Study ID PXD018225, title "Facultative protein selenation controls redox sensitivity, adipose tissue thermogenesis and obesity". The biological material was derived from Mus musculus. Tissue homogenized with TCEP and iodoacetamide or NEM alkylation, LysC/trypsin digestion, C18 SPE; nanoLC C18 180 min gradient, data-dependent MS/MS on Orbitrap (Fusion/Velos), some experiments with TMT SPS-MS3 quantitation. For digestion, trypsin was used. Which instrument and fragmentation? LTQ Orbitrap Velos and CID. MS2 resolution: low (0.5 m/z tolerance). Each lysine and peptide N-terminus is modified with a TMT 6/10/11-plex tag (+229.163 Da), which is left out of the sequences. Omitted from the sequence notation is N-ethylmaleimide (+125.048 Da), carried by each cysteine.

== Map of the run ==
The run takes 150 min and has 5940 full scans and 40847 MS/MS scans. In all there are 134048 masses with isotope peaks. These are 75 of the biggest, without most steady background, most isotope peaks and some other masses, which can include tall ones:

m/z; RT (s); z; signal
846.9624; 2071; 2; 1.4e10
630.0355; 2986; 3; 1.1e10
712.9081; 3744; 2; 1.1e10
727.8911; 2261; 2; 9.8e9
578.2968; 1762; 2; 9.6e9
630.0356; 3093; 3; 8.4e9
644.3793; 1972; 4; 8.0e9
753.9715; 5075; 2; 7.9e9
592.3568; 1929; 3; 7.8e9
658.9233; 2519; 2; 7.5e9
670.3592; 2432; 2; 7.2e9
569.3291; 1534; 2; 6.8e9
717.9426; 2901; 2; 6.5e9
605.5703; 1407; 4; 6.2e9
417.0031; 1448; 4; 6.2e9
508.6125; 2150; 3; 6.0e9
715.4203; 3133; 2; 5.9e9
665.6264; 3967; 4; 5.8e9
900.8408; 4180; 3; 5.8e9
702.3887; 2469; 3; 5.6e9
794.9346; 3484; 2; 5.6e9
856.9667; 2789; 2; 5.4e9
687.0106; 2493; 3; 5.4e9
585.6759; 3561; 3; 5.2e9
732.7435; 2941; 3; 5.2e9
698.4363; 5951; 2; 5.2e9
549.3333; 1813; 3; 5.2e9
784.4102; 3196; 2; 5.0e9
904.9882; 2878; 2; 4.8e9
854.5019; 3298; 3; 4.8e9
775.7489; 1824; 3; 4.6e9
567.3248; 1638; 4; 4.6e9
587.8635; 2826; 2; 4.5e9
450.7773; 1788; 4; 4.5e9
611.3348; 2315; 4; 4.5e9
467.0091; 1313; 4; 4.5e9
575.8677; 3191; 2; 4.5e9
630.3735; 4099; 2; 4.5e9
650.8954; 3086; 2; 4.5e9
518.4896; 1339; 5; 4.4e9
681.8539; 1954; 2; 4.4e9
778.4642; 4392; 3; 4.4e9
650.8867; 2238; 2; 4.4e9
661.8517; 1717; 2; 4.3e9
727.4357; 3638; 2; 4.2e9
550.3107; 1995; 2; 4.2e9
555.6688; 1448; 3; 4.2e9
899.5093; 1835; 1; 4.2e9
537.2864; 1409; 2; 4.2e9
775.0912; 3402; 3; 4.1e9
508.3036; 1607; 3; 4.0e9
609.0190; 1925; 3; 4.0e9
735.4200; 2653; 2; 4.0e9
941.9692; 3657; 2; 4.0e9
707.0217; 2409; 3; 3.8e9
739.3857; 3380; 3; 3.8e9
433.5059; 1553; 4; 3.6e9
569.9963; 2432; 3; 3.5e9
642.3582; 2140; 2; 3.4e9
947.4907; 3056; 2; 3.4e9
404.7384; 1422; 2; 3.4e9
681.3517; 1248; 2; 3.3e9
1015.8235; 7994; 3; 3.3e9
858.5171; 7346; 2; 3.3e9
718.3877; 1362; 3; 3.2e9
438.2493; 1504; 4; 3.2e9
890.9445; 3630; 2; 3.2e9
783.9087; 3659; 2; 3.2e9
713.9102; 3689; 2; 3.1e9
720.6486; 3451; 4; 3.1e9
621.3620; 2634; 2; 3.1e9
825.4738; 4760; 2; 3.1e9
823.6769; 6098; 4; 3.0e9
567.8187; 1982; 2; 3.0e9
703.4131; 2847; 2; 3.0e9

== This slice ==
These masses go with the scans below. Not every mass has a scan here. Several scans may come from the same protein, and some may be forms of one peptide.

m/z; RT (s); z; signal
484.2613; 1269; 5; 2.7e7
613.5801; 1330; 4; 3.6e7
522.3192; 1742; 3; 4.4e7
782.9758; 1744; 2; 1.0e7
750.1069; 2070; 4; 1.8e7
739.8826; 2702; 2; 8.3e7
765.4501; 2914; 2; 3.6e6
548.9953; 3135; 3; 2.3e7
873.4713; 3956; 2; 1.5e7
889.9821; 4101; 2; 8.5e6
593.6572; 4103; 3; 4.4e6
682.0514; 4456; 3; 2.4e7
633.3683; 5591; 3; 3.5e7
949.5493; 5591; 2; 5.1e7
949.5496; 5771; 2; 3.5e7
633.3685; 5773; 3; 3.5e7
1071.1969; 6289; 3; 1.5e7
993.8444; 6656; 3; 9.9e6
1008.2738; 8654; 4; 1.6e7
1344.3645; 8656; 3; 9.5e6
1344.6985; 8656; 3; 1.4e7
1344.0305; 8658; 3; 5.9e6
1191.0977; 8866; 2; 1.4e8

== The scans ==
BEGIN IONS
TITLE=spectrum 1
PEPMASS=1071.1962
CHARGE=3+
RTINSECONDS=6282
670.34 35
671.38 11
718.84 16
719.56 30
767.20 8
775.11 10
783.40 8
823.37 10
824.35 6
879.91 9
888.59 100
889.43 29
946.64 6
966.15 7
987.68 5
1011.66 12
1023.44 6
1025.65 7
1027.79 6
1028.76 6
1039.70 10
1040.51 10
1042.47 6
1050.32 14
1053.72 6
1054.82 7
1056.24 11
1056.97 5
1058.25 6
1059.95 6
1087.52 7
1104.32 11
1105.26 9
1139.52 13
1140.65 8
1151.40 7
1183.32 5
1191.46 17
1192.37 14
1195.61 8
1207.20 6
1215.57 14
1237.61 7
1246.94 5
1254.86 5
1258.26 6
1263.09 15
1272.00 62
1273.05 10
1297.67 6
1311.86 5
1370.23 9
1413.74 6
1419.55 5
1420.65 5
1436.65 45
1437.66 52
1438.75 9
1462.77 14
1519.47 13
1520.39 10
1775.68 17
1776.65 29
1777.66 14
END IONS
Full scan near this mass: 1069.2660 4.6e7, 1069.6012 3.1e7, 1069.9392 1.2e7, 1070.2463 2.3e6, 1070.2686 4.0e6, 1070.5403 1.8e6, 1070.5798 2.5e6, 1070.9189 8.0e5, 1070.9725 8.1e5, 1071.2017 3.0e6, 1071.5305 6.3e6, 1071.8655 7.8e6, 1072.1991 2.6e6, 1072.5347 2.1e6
First choice: CYDSPPSSPEMNIPSLNNQLPVDAIR
Est. probability: 90%
Source protein: Protein PALS2 (Pals2, Q9JLB0)
Annotation: 670.34 y6; 671.38 y6 M+1; 718.84 y13++; 783.40 y7; 823.37 b4 or y15-H2O++; 888.59 b13++; 1104.32 b7; 1105.26 b7 M+1; 1139.52 y10; 1140.65 y10 M+1; 1191.46 b8; 1192.37 b8 M+1; 1272.00 b20++; 1436.65 y13; 1462.77 b24++; 1519.47 b25++; 1775.68 b13

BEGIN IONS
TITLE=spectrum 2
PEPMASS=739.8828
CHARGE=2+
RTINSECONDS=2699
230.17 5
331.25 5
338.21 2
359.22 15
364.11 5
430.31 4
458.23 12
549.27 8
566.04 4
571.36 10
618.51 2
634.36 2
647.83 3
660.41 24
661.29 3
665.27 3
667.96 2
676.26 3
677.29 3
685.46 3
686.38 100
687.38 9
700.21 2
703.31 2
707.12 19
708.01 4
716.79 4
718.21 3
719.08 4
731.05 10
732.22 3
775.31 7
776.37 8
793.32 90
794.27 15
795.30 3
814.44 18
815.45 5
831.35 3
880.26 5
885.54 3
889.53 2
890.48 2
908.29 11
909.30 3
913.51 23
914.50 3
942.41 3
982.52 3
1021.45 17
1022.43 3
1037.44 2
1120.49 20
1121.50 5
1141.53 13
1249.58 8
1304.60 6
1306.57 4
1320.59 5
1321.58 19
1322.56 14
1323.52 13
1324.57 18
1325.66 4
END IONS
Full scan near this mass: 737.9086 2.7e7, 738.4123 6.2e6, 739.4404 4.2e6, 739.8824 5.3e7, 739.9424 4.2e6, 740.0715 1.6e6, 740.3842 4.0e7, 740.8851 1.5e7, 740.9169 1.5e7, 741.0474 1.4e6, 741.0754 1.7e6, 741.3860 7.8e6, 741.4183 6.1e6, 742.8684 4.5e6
First choice: EVLDQVCYR
Est. probability: 99%
Source protein: Splicing factor 3A subunit 1 (Sf3a1, Q8K4Z5)
Annotation: 331.25 a1; 338.21 y2; 359.22 b1; 430.31 a2; 458.23 b2; 549.27 y3-NH3; 571.36 b3; 665.27 y4; 686.38 b4; 687.38 b4 M+1; 731.05 precursor-H2O++; 775.31 y5-H2O; 776.37 y5-NH3; 793.32 y5; 794.27 y5 M+1; 814.44 b5; 815.45 b5 M+1; 885.54 a6; 908.29 y6; 909.30 y6 M+1; 913.51 b6; 914.50 b6 M+1; 1021.45 y7; 1022.43 y7 M+1; 1120.49 y8; 1121.50 y8 M+1; 1141.53 b7; 1304.60 b8

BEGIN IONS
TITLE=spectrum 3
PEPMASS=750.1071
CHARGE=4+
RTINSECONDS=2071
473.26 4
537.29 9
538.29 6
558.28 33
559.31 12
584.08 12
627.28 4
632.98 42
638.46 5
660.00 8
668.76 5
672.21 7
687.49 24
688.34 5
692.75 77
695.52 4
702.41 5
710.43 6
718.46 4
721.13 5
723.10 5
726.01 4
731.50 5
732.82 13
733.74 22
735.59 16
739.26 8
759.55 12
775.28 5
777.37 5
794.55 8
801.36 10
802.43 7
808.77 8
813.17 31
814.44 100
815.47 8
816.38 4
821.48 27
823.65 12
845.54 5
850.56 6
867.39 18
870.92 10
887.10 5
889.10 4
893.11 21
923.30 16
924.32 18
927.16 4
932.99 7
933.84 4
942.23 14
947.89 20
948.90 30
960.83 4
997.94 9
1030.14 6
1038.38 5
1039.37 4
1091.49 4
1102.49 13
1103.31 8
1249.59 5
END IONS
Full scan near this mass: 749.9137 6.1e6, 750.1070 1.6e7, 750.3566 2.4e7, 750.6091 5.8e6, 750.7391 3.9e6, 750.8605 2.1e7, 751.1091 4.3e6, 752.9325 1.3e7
First choice: NVDNEWDRDYGRPLDEQESQFR
Est. probability: 99%
Source protein: YLP motif-containing protein 1 (Ylpm1, D3YWX2)
Annotation: 537.29 y4; 558.28 b3; 559.31 b3 M+1; 584.08 b12+++; 632.98 y15+++; 672.21 b4; 687.49 b9++; 692.75 b15+++; 731.50 y12++; 735.59 b16+++; 777.37 y6-NH3; 794.55 y6; 801.36 b5; 802.43 b5 M+1; 813.17 y13++; 814.44 y19+++; 893.11 b20+++; 923.30 y7; 924.32 b13++; 948.90 y15++; 1038.38 y8; 1039.37 y8 M+1; 1102.49 b7 or b16++

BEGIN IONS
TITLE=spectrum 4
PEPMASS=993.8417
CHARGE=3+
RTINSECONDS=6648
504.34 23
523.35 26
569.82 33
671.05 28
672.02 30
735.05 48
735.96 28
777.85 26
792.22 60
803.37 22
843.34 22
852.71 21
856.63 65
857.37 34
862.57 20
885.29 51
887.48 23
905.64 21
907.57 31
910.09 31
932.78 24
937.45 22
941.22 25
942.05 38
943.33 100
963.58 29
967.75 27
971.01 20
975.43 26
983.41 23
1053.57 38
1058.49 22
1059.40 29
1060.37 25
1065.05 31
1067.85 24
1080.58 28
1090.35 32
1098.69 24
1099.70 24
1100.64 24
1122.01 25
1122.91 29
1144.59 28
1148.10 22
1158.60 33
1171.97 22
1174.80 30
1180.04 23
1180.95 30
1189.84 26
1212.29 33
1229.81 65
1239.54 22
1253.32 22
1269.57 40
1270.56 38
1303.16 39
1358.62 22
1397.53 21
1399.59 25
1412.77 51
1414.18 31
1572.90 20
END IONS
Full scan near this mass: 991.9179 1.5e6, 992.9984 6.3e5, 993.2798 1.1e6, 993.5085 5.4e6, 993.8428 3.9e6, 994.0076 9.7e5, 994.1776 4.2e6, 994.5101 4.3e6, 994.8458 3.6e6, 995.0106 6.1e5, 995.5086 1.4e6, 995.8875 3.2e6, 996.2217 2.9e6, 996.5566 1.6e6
First choice: TVLSAN[Deamidated]ADHMAQIEGLMDDVDFK
Est. probability: 60%
Could also be: TVLSANADHMAQ[Deamidated]IEGLMDDVDFK - 25%
Positional isomers that this scan does not fully resolve.
Source protein: Hypoxia up-regulated protein 1 (Hyou1, Q9JKR6)
Annotation for the leading candidate: 523.35 y2; 792.22 b13++; 852.71 y5; 856.63 b14++; 885.29 b15++; 887.48 b7; 1080.58 y7-H2O; 1098.69 y7; 1122.01 b19++; 1171.97 b20++; 1397.53 y10

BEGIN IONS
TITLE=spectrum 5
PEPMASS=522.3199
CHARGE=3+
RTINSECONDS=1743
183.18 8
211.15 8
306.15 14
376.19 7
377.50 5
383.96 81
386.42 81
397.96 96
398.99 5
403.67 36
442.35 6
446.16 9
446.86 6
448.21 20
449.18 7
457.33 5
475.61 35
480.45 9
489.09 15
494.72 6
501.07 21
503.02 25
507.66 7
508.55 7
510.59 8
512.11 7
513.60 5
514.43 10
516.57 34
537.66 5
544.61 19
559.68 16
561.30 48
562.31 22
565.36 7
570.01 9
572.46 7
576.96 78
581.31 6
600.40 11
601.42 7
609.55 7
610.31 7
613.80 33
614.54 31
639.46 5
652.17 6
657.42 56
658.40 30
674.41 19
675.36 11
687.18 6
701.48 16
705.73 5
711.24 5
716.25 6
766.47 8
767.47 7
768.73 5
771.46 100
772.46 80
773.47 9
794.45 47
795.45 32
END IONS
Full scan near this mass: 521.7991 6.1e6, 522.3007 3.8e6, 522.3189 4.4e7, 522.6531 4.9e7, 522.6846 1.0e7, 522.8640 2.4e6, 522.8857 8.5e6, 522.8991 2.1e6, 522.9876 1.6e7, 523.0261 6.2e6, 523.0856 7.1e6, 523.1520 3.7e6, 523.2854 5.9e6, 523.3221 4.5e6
First choice: LVGTGHPLLTTAR
Est. probability: 99%
Source protein: All trans-polyprenyl-diphosphate synthase PDSS2 (Pdss2, Q33DR3)
Annotation: 386.42 y7++; 397.96 b6++; 442.35 b2; 448.21 y4; 449.18 y4 M+1; 503.02 b8++; 516.57 precursor-H2O+++; 559.68 b9++; 561.30 y5; 600.40 b4; 639.46 b5-H2O; 657.42 b5; 658.40 b5 M+1; 674.41 y6; 771.46 y7; 794.45 b6

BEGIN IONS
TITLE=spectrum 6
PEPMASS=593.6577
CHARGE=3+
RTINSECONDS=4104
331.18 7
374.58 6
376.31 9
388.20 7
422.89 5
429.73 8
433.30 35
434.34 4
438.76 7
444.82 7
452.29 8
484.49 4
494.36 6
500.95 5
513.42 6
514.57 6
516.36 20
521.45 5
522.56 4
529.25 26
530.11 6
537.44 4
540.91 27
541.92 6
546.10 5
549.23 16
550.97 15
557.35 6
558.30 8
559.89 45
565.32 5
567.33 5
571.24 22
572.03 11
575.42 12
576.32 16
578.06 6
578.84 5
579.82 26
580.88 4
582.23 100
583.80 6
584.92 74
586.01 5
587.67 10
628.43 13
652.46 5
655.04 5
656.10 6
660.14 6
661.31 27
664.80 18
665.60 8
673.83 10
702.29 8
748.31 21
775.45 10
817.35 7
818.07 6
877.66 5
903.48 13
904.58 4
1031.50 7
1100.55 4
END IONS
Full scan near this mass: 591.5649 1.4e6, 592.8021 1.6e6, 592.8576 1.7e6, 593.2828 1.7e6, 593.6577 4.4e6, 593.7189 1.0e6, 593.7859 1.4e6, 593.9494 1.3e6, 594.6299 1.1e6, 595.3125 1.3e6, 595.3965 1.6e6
First choice: LLGDFQQSCGK
Est. probability: 99%
Source protein: Guanine nucleotide-binding protein-like 3 (Gnl3, Q8CI11)
Annotation: 331.18 y3++; 376.31 y1; 388.20 b5++; 429.73 y5-H2O++; 433.30 y2; 434.34 y2 M+1; 438.76 y5++; 452.29 b6++; 513.42 b3; 516.36 b7++; 550.97 b8-H2O++; 559.89 b8++; 576.32 y7++; 587.67 precursor-H2O+++; 628.43 b4; 661.31 y3; 664.80 b9-H2O++; 673.83 b9++; 702.29 b10++; 748.31 y4; 775.45 b5; 903.48 b6; 904.58 b6 M+1; 1031.50 b7; 1100.55 b8-H2O

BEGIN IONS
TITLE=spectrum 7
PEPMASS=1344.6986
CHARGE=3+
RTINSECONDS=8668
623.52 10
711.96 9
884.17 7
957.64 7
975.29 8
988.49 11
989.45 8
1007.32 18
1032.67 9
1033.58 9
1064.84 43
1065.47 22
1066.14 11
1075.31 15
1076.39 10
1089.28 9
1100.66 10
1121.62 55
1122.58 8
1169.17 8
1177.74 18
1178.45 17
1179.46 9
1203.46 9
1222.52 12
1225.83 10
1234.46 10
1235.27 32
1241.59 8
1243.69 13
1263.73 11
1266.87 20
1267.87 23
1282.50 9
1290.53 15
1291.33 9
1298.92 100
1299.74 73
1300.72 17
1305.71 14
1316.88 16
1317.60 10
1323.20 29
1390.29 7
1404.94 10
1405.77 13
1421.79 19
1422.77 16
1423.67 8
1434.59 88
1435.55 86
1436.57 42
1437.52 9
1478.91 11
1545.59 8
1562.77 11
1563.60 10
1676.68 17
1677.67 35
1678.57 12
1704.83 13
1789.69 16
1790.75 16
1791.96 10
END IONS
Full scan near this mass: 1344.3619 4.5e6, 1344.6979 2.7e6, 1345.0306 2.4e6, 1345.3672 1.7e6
First choice: EKGTLLYGTPTM[Oxidation]FVDILNQPDFSSYDFTSIR at M+2
Est. probability: 50%
Could also be: EKGTLLYGTPTM[Oxidation]FVDILN[Deamidated]QPDFSSYDFTSIR at M+1 - 35%; EKGTLLYGTP[Oxidation]TMFVDILNQPDFSSYDFTSIR at M+2 - 10%
Source protein: Medium-chain acyl-CoA ligase ACSF2, mitochondrial (Acsf2, Q8VCW8)
Annotation for the leading candidate: 884.17 b12++; 957.64 b13++; 988.49 y8; 989.45 y8 M+1; 1064.84 b15++; 1075.31 y9; 1076.39 y9 M+1; 1100.66 b6; 1177.74 b17++; 1222.52 y10; 1225.83 b18-H2O++; 1263.73 b7; 1298.92 b19++; 1404.94 b21++; 1421.79 b9; 1422.77 b9 M+1; 1434.59 y12; 1435.55 y12 M+1; 1545.59 y13-NH3; 1562.77 y13; 1563.60 y13 M+1; 1676.68 y14; 1704.83 b26++; 1789.69 y15; 1790.75 y15 M+1

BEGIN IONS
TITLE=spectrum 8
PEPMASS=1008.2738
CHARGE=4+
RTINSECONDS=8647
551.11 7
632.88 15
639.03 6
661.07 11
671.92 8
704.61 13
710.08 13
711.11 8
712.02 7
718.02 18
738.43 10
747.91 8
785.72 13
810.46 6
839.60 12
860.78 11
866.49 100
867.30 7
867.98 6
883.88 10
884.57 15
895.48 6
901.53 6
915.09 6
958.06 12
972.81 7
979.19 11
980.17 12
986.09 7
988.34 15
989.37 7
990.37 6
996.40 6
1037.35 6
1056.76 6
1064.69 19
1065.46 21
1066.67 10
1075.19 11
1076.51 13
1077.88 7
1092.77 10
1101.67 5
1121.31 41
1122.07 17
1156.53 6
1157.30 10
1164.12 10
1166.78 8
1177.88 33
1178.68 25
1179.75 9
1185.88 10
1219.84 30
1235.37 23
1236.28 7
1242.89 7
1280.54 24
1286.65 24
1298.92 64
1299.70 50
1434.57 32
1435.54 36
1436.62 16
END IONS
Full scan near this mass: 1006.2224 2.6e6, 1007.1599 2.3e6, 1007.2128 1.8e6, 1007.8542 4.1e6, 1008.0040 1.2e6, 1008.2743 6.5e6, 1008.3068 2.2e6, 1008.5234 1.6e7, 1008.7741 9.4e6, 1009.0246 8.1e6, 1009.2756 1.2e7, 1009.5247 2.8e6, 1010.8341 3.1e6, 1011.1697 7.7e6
First choice: EKGTLLYGTPTM[Oxidation]FVDILNQPDFSSYDFTSIR
Est. probability: 90%
Source protein: Medium-chain acyl-CoA ligase ACSF2, mitochondrial (Acsf2, Q8VCW8)
Annotation: 551.11 b6++; 661.07 b8++; 718.02 y12++; 738.43 y6; 810.46 b11++; 895.48 y15++; 901.53 y7; 988.34 y8; 989.37 y8 M+1; 1064.69 b15++; 1121.31 b16++; 1177.88 b17++; 1298.92 b19++; 1434.57 y12

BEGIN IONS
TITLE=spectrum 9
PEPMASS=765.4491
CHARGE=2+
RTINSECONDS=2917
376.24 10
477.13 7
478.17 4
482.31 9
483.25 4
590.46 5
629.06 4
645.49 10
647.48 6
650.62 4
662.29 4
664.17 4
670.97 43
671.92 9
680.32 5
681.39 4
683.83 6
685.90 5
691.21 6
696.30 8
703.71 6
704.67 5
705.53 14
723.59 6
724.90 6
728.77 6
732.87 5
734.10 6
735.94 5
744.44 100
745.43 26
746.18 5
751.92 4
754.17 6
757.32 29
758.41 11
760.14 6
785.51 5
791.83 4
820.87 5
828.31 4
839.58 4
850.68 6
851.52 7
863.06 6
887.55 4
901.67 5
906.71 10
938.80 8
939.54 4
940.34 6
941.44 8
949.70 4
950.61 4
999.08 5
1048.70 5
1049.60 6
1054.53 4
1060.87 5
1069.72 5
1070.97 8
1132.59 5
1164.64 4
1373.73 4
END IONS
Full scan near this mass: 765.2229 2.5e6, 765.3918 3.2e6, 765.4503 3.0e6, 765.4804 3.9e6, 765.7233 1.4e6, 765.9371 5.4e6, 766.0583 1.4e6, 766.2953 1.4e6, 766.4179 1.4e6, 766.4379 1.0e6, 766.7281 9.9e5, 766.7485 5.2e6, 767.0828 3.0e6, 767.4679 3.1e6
First choice: no confident match

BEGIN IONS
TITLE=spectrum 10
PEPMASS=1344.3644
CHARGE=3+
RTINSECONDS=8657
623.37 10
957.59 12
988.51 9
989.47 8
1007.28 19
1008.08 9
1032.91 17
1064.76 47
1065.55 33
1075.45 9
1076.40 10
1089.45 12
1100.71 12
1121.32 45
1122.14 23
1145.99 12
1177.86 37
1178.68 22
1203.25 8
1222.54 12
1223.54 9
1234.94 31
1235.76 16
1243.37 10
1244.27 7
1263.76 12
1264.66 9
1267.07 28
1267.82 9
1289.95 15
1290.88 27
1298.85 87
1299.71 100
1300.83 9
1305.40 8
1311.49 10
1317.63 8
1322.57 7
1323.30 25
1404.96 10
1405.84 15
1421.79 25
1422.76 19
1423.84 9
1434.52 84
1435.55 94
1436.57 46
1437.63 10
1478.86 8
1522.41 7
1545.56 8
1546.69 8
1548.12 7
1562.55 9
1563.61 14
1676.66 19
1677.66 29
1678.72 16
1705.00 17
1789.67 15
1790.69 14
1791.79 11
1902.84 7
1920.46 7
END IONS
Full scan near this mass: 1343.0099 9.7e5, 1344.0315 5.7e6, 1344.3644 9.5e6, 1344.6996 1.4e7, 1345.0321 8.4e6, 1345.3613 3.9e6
First choice: EKGTLLYGTPTM[Oxidation]FVDILNQPDFSSYDFTSIR at M+1
Est. probability: 85%
Source protein: Medium-chain acyl-CoA ligase ACSF2, mitochondrial (Acsf2, Q8VCW8)
Annotation: 623.37 y5; 957.59 b13++; 988.51 y8; 1007.28 b14++; 1064.76 b15++; 1075.45 y9; 1100.71 b6; 1121.32 b16++; 1177.86 b17++; 1222.54 y10; 1223.54 y10 M+1; 1234.94 b18++; 1263.76 b7; 1264.66 b7 M+1; 1298.85 b19++; 1305.40 y22++; 1404.96 b21++; 1421.79 b9; 1422.76 b9 M+1; 1434.52 y12; 1545.56 y13-NH3; 1546.69 y13-NH3 M+1; 1562.55 y13; 1676.66 y14; 1789.67 y15; 1790.69 y15 M+1; 1902.84 y16

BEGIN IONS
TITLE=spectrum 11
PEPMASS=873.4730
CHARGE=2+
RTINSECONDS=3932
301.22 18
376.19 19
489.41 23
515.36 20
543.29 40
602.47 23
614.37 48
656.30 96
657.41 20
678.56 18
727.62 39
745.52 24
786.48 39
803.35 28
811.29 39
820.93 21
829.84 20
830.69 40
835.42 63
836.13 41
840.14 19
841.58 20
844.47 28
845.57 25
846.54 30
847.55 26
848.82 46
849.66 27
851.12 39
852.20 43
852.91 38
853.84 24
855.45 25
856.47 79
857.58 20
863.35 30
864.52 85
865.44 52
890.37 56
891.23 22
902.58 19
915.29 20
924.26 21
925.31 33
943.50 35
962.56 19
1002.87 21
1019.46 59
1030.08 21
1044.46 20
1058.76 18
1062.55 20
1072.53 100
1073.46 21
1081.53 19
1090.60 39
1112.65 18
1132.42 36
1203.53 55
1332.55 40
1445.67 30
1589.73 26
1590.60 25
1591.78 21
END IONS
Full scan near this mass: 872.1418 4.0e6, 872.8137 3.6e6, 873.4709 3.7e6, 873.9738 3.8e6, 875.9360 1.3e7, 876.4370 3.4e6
First choice: ALEALESFPPSEAR
Est. probability: 99%
Source protein: All trans-polyprenyl-diphosphate synthase PDSS2 (Pdss2, Q33DR3)
Annotation: 301.22 b1; 515.36 a3; 543.29 b3; 602.47 y11++; 614.37 b4; 656.30 y6; 657.41 y6 M+1; 727.62 b5; 803.35 y7; 856.47 b6; 857.58 b6 M+1; 864.52 precursor-H2O++; 890.37 y8; 891.23 y8 M+1; 943.50 b7; 1019.46 y9; 1062.55 a8; 1072.53 b8-H2O; 1073.46 b8-H2O M+1; 1090.60 b8; 1132.42 y10; 1203.53 y11; 1332.55 y12; 1445.67 y13

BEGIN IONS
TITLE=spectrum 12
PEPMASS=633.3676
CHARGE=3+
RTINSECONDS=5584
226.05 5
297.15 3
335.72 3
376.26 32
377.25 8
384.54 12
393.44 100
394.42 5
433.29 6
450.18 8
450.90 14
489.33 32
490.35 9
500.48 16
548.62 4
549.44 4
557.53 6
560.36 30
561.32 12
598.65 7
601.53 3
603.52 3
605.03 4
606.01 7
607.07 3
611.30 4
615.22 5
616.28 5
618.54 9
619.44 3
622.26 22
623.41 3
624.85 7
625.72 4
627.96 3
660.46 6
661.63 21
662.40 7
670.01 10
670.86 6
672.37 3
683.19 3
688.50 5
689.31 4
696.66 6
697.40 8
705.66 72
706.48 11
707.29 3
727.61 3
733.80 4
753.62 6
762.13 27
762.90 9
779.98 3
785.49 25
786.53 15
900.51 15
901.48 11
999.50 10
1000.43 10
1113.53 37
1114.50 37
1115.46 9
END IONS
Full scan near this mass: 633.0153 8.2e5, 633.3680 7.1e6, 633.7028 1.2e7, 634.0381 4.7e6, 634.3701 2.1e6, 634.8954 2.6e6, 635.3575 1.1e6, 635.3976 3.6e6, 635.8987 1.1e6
First choice: TCILDVNPQALK
Est. probability: 99%
Source protein: Protein PALS2 (Pals2, Q9JLB0)
Annotation: 376.26 y1; 377.25 y1 M+1; 393.44 y5++ or b4++; 450.18 y6++; 489.33 y2; 490.35 y2 M+1; 500.48 b6++; 560.36 y3; 561.32 y3 M+1; 670.01 b9++; 672.37 b3; 688.50 y4; 705.66 b10++; 762.13 b11++; 785.49 y5; 786.53 y5 M+1; 900.51 b5; 901.48 b5 M+1; 999.50 b6; 1113.53 b7 or y8

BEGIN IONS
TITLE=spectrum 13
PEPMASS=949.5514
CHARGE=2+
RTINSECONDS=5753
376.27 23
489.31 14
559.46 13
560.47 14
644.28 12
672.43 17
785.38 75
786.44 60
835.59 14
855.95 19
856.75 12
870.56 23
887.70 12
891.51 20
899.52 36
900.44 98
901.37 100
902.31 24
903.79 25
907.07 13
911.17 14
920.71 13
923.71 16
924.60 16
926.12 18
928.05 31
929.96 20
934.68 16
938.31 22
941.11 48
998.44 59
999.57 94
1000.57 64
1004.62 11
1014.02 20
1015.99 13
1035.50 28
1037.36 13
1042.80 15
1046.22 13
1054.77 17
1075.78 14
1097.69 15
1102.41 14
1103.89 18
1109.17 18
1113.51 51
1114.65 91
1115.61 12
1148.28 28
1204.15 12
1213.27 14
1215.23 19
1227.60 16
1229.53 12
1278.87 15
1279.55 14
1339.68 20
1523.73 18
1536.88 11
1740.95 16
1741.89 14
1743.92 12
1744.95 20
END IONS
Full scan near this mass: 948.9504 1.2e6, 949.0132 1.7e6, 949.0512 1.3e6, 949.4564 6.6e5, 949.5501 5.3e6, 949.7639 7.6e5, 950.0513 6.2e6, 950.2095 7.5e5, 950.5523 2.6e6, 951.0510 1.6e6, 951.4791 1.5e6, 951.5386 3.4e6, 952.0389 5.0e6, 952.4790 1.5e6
The same neutral mass as scan 12, at another charge, but 3 min later. Shared peaks include scan 12's b3, b5, b6, y1, y2 and y3.
First choice: TCILDVNPQALK
Est. probability: 99%
Source protein: Protein PALS2 (Pals2, Q9JLB0)
Annotation: 376.27 y1; 489.31 y2; 559.46 b2; 560.47 y3; 644.28 a3; 672.43 b3; 785.38 y5 or b4; 899.52 y6; 900.44 b5; 998.44 y7; 999.57 b6; 1000.57 b6 M+1; 1113.51 y8 or b7; 1339.68 y10

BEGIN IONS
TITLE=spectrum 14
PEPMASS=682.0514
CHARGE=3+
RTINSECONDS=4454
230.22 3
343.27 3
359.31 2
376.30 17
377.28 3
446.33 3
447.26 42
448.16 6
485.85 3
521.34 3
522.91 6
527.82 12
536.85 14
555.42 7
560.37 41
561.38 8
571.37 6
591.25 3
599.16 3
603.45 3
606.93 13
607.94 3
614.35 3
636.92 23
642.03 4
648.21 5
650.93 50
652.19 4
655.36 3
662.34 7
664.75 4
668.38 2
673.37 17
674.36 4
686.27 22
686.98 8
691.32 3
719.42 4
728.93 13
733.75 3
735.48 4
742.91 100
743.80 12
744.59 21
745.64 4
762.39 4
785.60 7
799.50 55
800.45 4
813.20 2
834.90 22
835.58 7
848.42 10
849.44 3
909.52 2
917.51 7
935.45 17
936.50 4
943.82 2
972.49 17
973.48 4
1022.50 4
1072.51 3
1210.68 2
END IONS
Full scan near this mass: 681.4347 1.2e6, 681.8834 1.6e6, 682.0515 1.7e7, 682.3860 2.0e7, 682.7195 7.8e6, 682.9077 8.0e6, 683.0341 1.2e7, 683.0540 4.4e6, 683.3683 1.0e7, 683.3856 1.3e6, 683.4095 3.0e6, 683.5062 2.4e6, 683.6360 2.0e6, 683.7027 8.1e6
First choice: EQTFLSHCALLAK
Est. probability: 99%
Source protein: All trans-polyprenyl-diphosphate synthase PDSS2 (Pdss2, Q33DR3)
Annotation: 376.30 y1; 377.28 y1 M+1; 447.26 y2; 448.16 y2 M+1; 527.82 b7-H2O++; 536.85 b7++; 555.42 y7++; 560.37 y3; 561.38 y3 M+1; 650.93 b8++; 673.37 y4; 674.36 y4 M+1; 686.27 b9++; 728.93 y10++; 735.48 b4; 742.91 b10++; 744.59 y5; 745.64 y5 M+1; 799.50 b11++; 848.42 b5; 849.44 b5 M+1; 935.45 b6; 936.50 b6 M+1; 972.49 y6; 973.48 y6 M+1; 1072.51 b7

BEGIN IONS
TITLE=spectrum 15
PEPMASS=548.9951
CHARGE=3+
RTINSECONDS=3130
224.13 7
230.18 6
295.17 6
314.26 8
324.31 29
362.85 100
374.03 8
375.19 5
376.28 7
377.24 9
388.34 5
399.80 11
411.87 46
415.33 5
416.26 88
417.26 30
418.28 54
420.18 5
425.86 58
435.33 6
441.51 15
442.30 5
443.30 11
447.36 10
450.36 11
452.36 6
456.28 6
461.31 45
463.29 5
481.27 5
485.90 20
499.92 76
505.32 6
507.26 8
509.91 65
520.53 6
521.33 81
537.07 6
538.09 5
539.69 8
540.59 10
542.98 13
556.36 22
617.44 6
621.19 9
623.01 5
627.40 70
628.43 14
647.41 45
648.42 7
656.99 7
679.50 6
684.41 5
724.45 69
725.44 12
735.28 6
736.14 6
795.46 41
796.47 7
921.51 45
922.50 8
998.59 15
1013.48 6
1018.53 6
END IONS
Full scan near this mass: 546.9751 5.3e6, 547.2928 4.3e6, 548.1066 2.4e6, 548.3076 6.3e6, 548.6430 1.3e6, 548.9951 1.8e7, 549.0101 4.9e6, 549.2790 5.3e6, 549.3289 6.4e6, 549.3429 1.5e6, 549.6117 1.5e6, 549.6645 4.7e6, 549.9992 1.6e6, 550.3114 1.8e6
First choice: GGVIAGS[Dehydrated]PAPPELIR
Est. probability: 90%
Source protein: Medium-chain acyl-CoA ligase ACSF2, mitochondrial (Acsf2, Q8VCW8)
Annotation: 314.26 y5++ or b5++; 362.85 y6++; 377.24 b7++; 415.33 a3; 425.86 b8++; 443.30 b3; 452.36 b9-H2O++; 461.31 b9++; 481.27 y9++; 509.91 y10++ or b10++; 542.98 precursor-H2O+++; 556.36 b4; 623.01 b12++; 627.40 y5 or b5; 679.50 b13++; 684.41 b6; 724.45 y6; 725.44 y6 M+1; 795.46 y7; 796.47 y7 M+1; 921.51 b9; 922.50 b9 M+1

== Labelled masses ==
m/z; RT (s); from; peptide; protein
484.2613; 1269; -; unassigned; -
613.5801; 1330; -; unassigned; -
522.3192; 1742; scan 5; LVGTGHPLLTTAR; Pdss2
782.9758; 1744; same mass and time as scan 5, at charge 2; LVGTGHPLLTTAR; Pdss2
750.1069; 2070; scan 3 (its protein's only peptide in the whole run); NVDNEWDRDYGRPLDEQESQFR; Ylpm1 (rests on one peptide)
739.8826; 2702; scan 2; EVLDQVCYR; Sf3a1
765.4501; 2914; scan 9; unassigned; -
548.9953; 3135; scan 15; GGVIAGS[Dehydrated]PAPPELIR; Acsf2
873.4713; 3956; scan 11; ALEALESFPPSEAR; Pdss2
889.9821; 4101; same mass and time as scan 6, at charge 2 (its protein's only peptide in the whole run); LLGDFQQSCGK; Gnl3 (rests on one peptide)
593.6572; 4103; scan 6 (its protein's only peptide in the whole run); LLGDFQQSCGK; Gnl3 (rests on one peptide)
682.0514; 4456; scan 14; EQTFLSHCALLAK; Pdss2
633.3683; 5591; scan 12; TCILDVNPQALK; Pals2
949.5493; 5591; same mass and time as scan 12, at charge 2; TCILDVNPQALK; Pals2
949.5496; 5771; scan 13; TCILDVNPQALK; Pals2
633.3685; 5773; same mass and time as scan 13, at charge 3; TCILDVNPQALK; Pals2
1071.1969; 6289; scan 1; CYDSPPSSPEMNIPSLNNQLPVDAIR; Pals2
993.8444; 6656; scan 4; TVLSAN[Deamidated]ADHMAQIEGLMDDVDFK (site uncertain); Hyou1
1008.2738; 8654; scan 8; EKGTLLYGTPTM[Oxidation]FVDILNQPDFSSYDFTSIR; Acsf2
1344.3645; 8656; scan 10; EKGTLLYGTPTM[Oxidation]FVDILNQPDFSSYDFTSIR at M+1; Acsf2
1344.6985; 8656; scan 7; EKGTLLYGTPTM[Oxidation]FVDILNQPDFSSYDFTSIR at M+2 (modification uncertain); Acsf2
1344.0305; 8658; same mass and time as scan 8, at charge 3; EKGTLLYGTPTM[Oxidation]FVDILNQPDFSSYDFTSIR; Acsf2
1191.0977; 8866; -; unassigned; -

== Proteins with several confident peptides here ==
- Scans 1, 12 and 13: 2 peptides of Protein PALS2 (Pals2, Q9JLB0). These scans cover residues 103-128 and 444-455 of its 553 residues.
- Scans 5, 11 and 14: 3 peptides of All trans-polyprenyl-diphosphate synthase PDSS2 (Pdss2, Q33DR3). These scans cover residues 88-100, 251-263 and 374-387 of its 401 residues.
- Scans 7, 8, 10 and 15: 2 peptides of Medium-chain acyl-CoA ligase ACSF2, mitochondrial (Acsf2, Q8VCW8). These scans cover residues 348-393 of its 615 residues.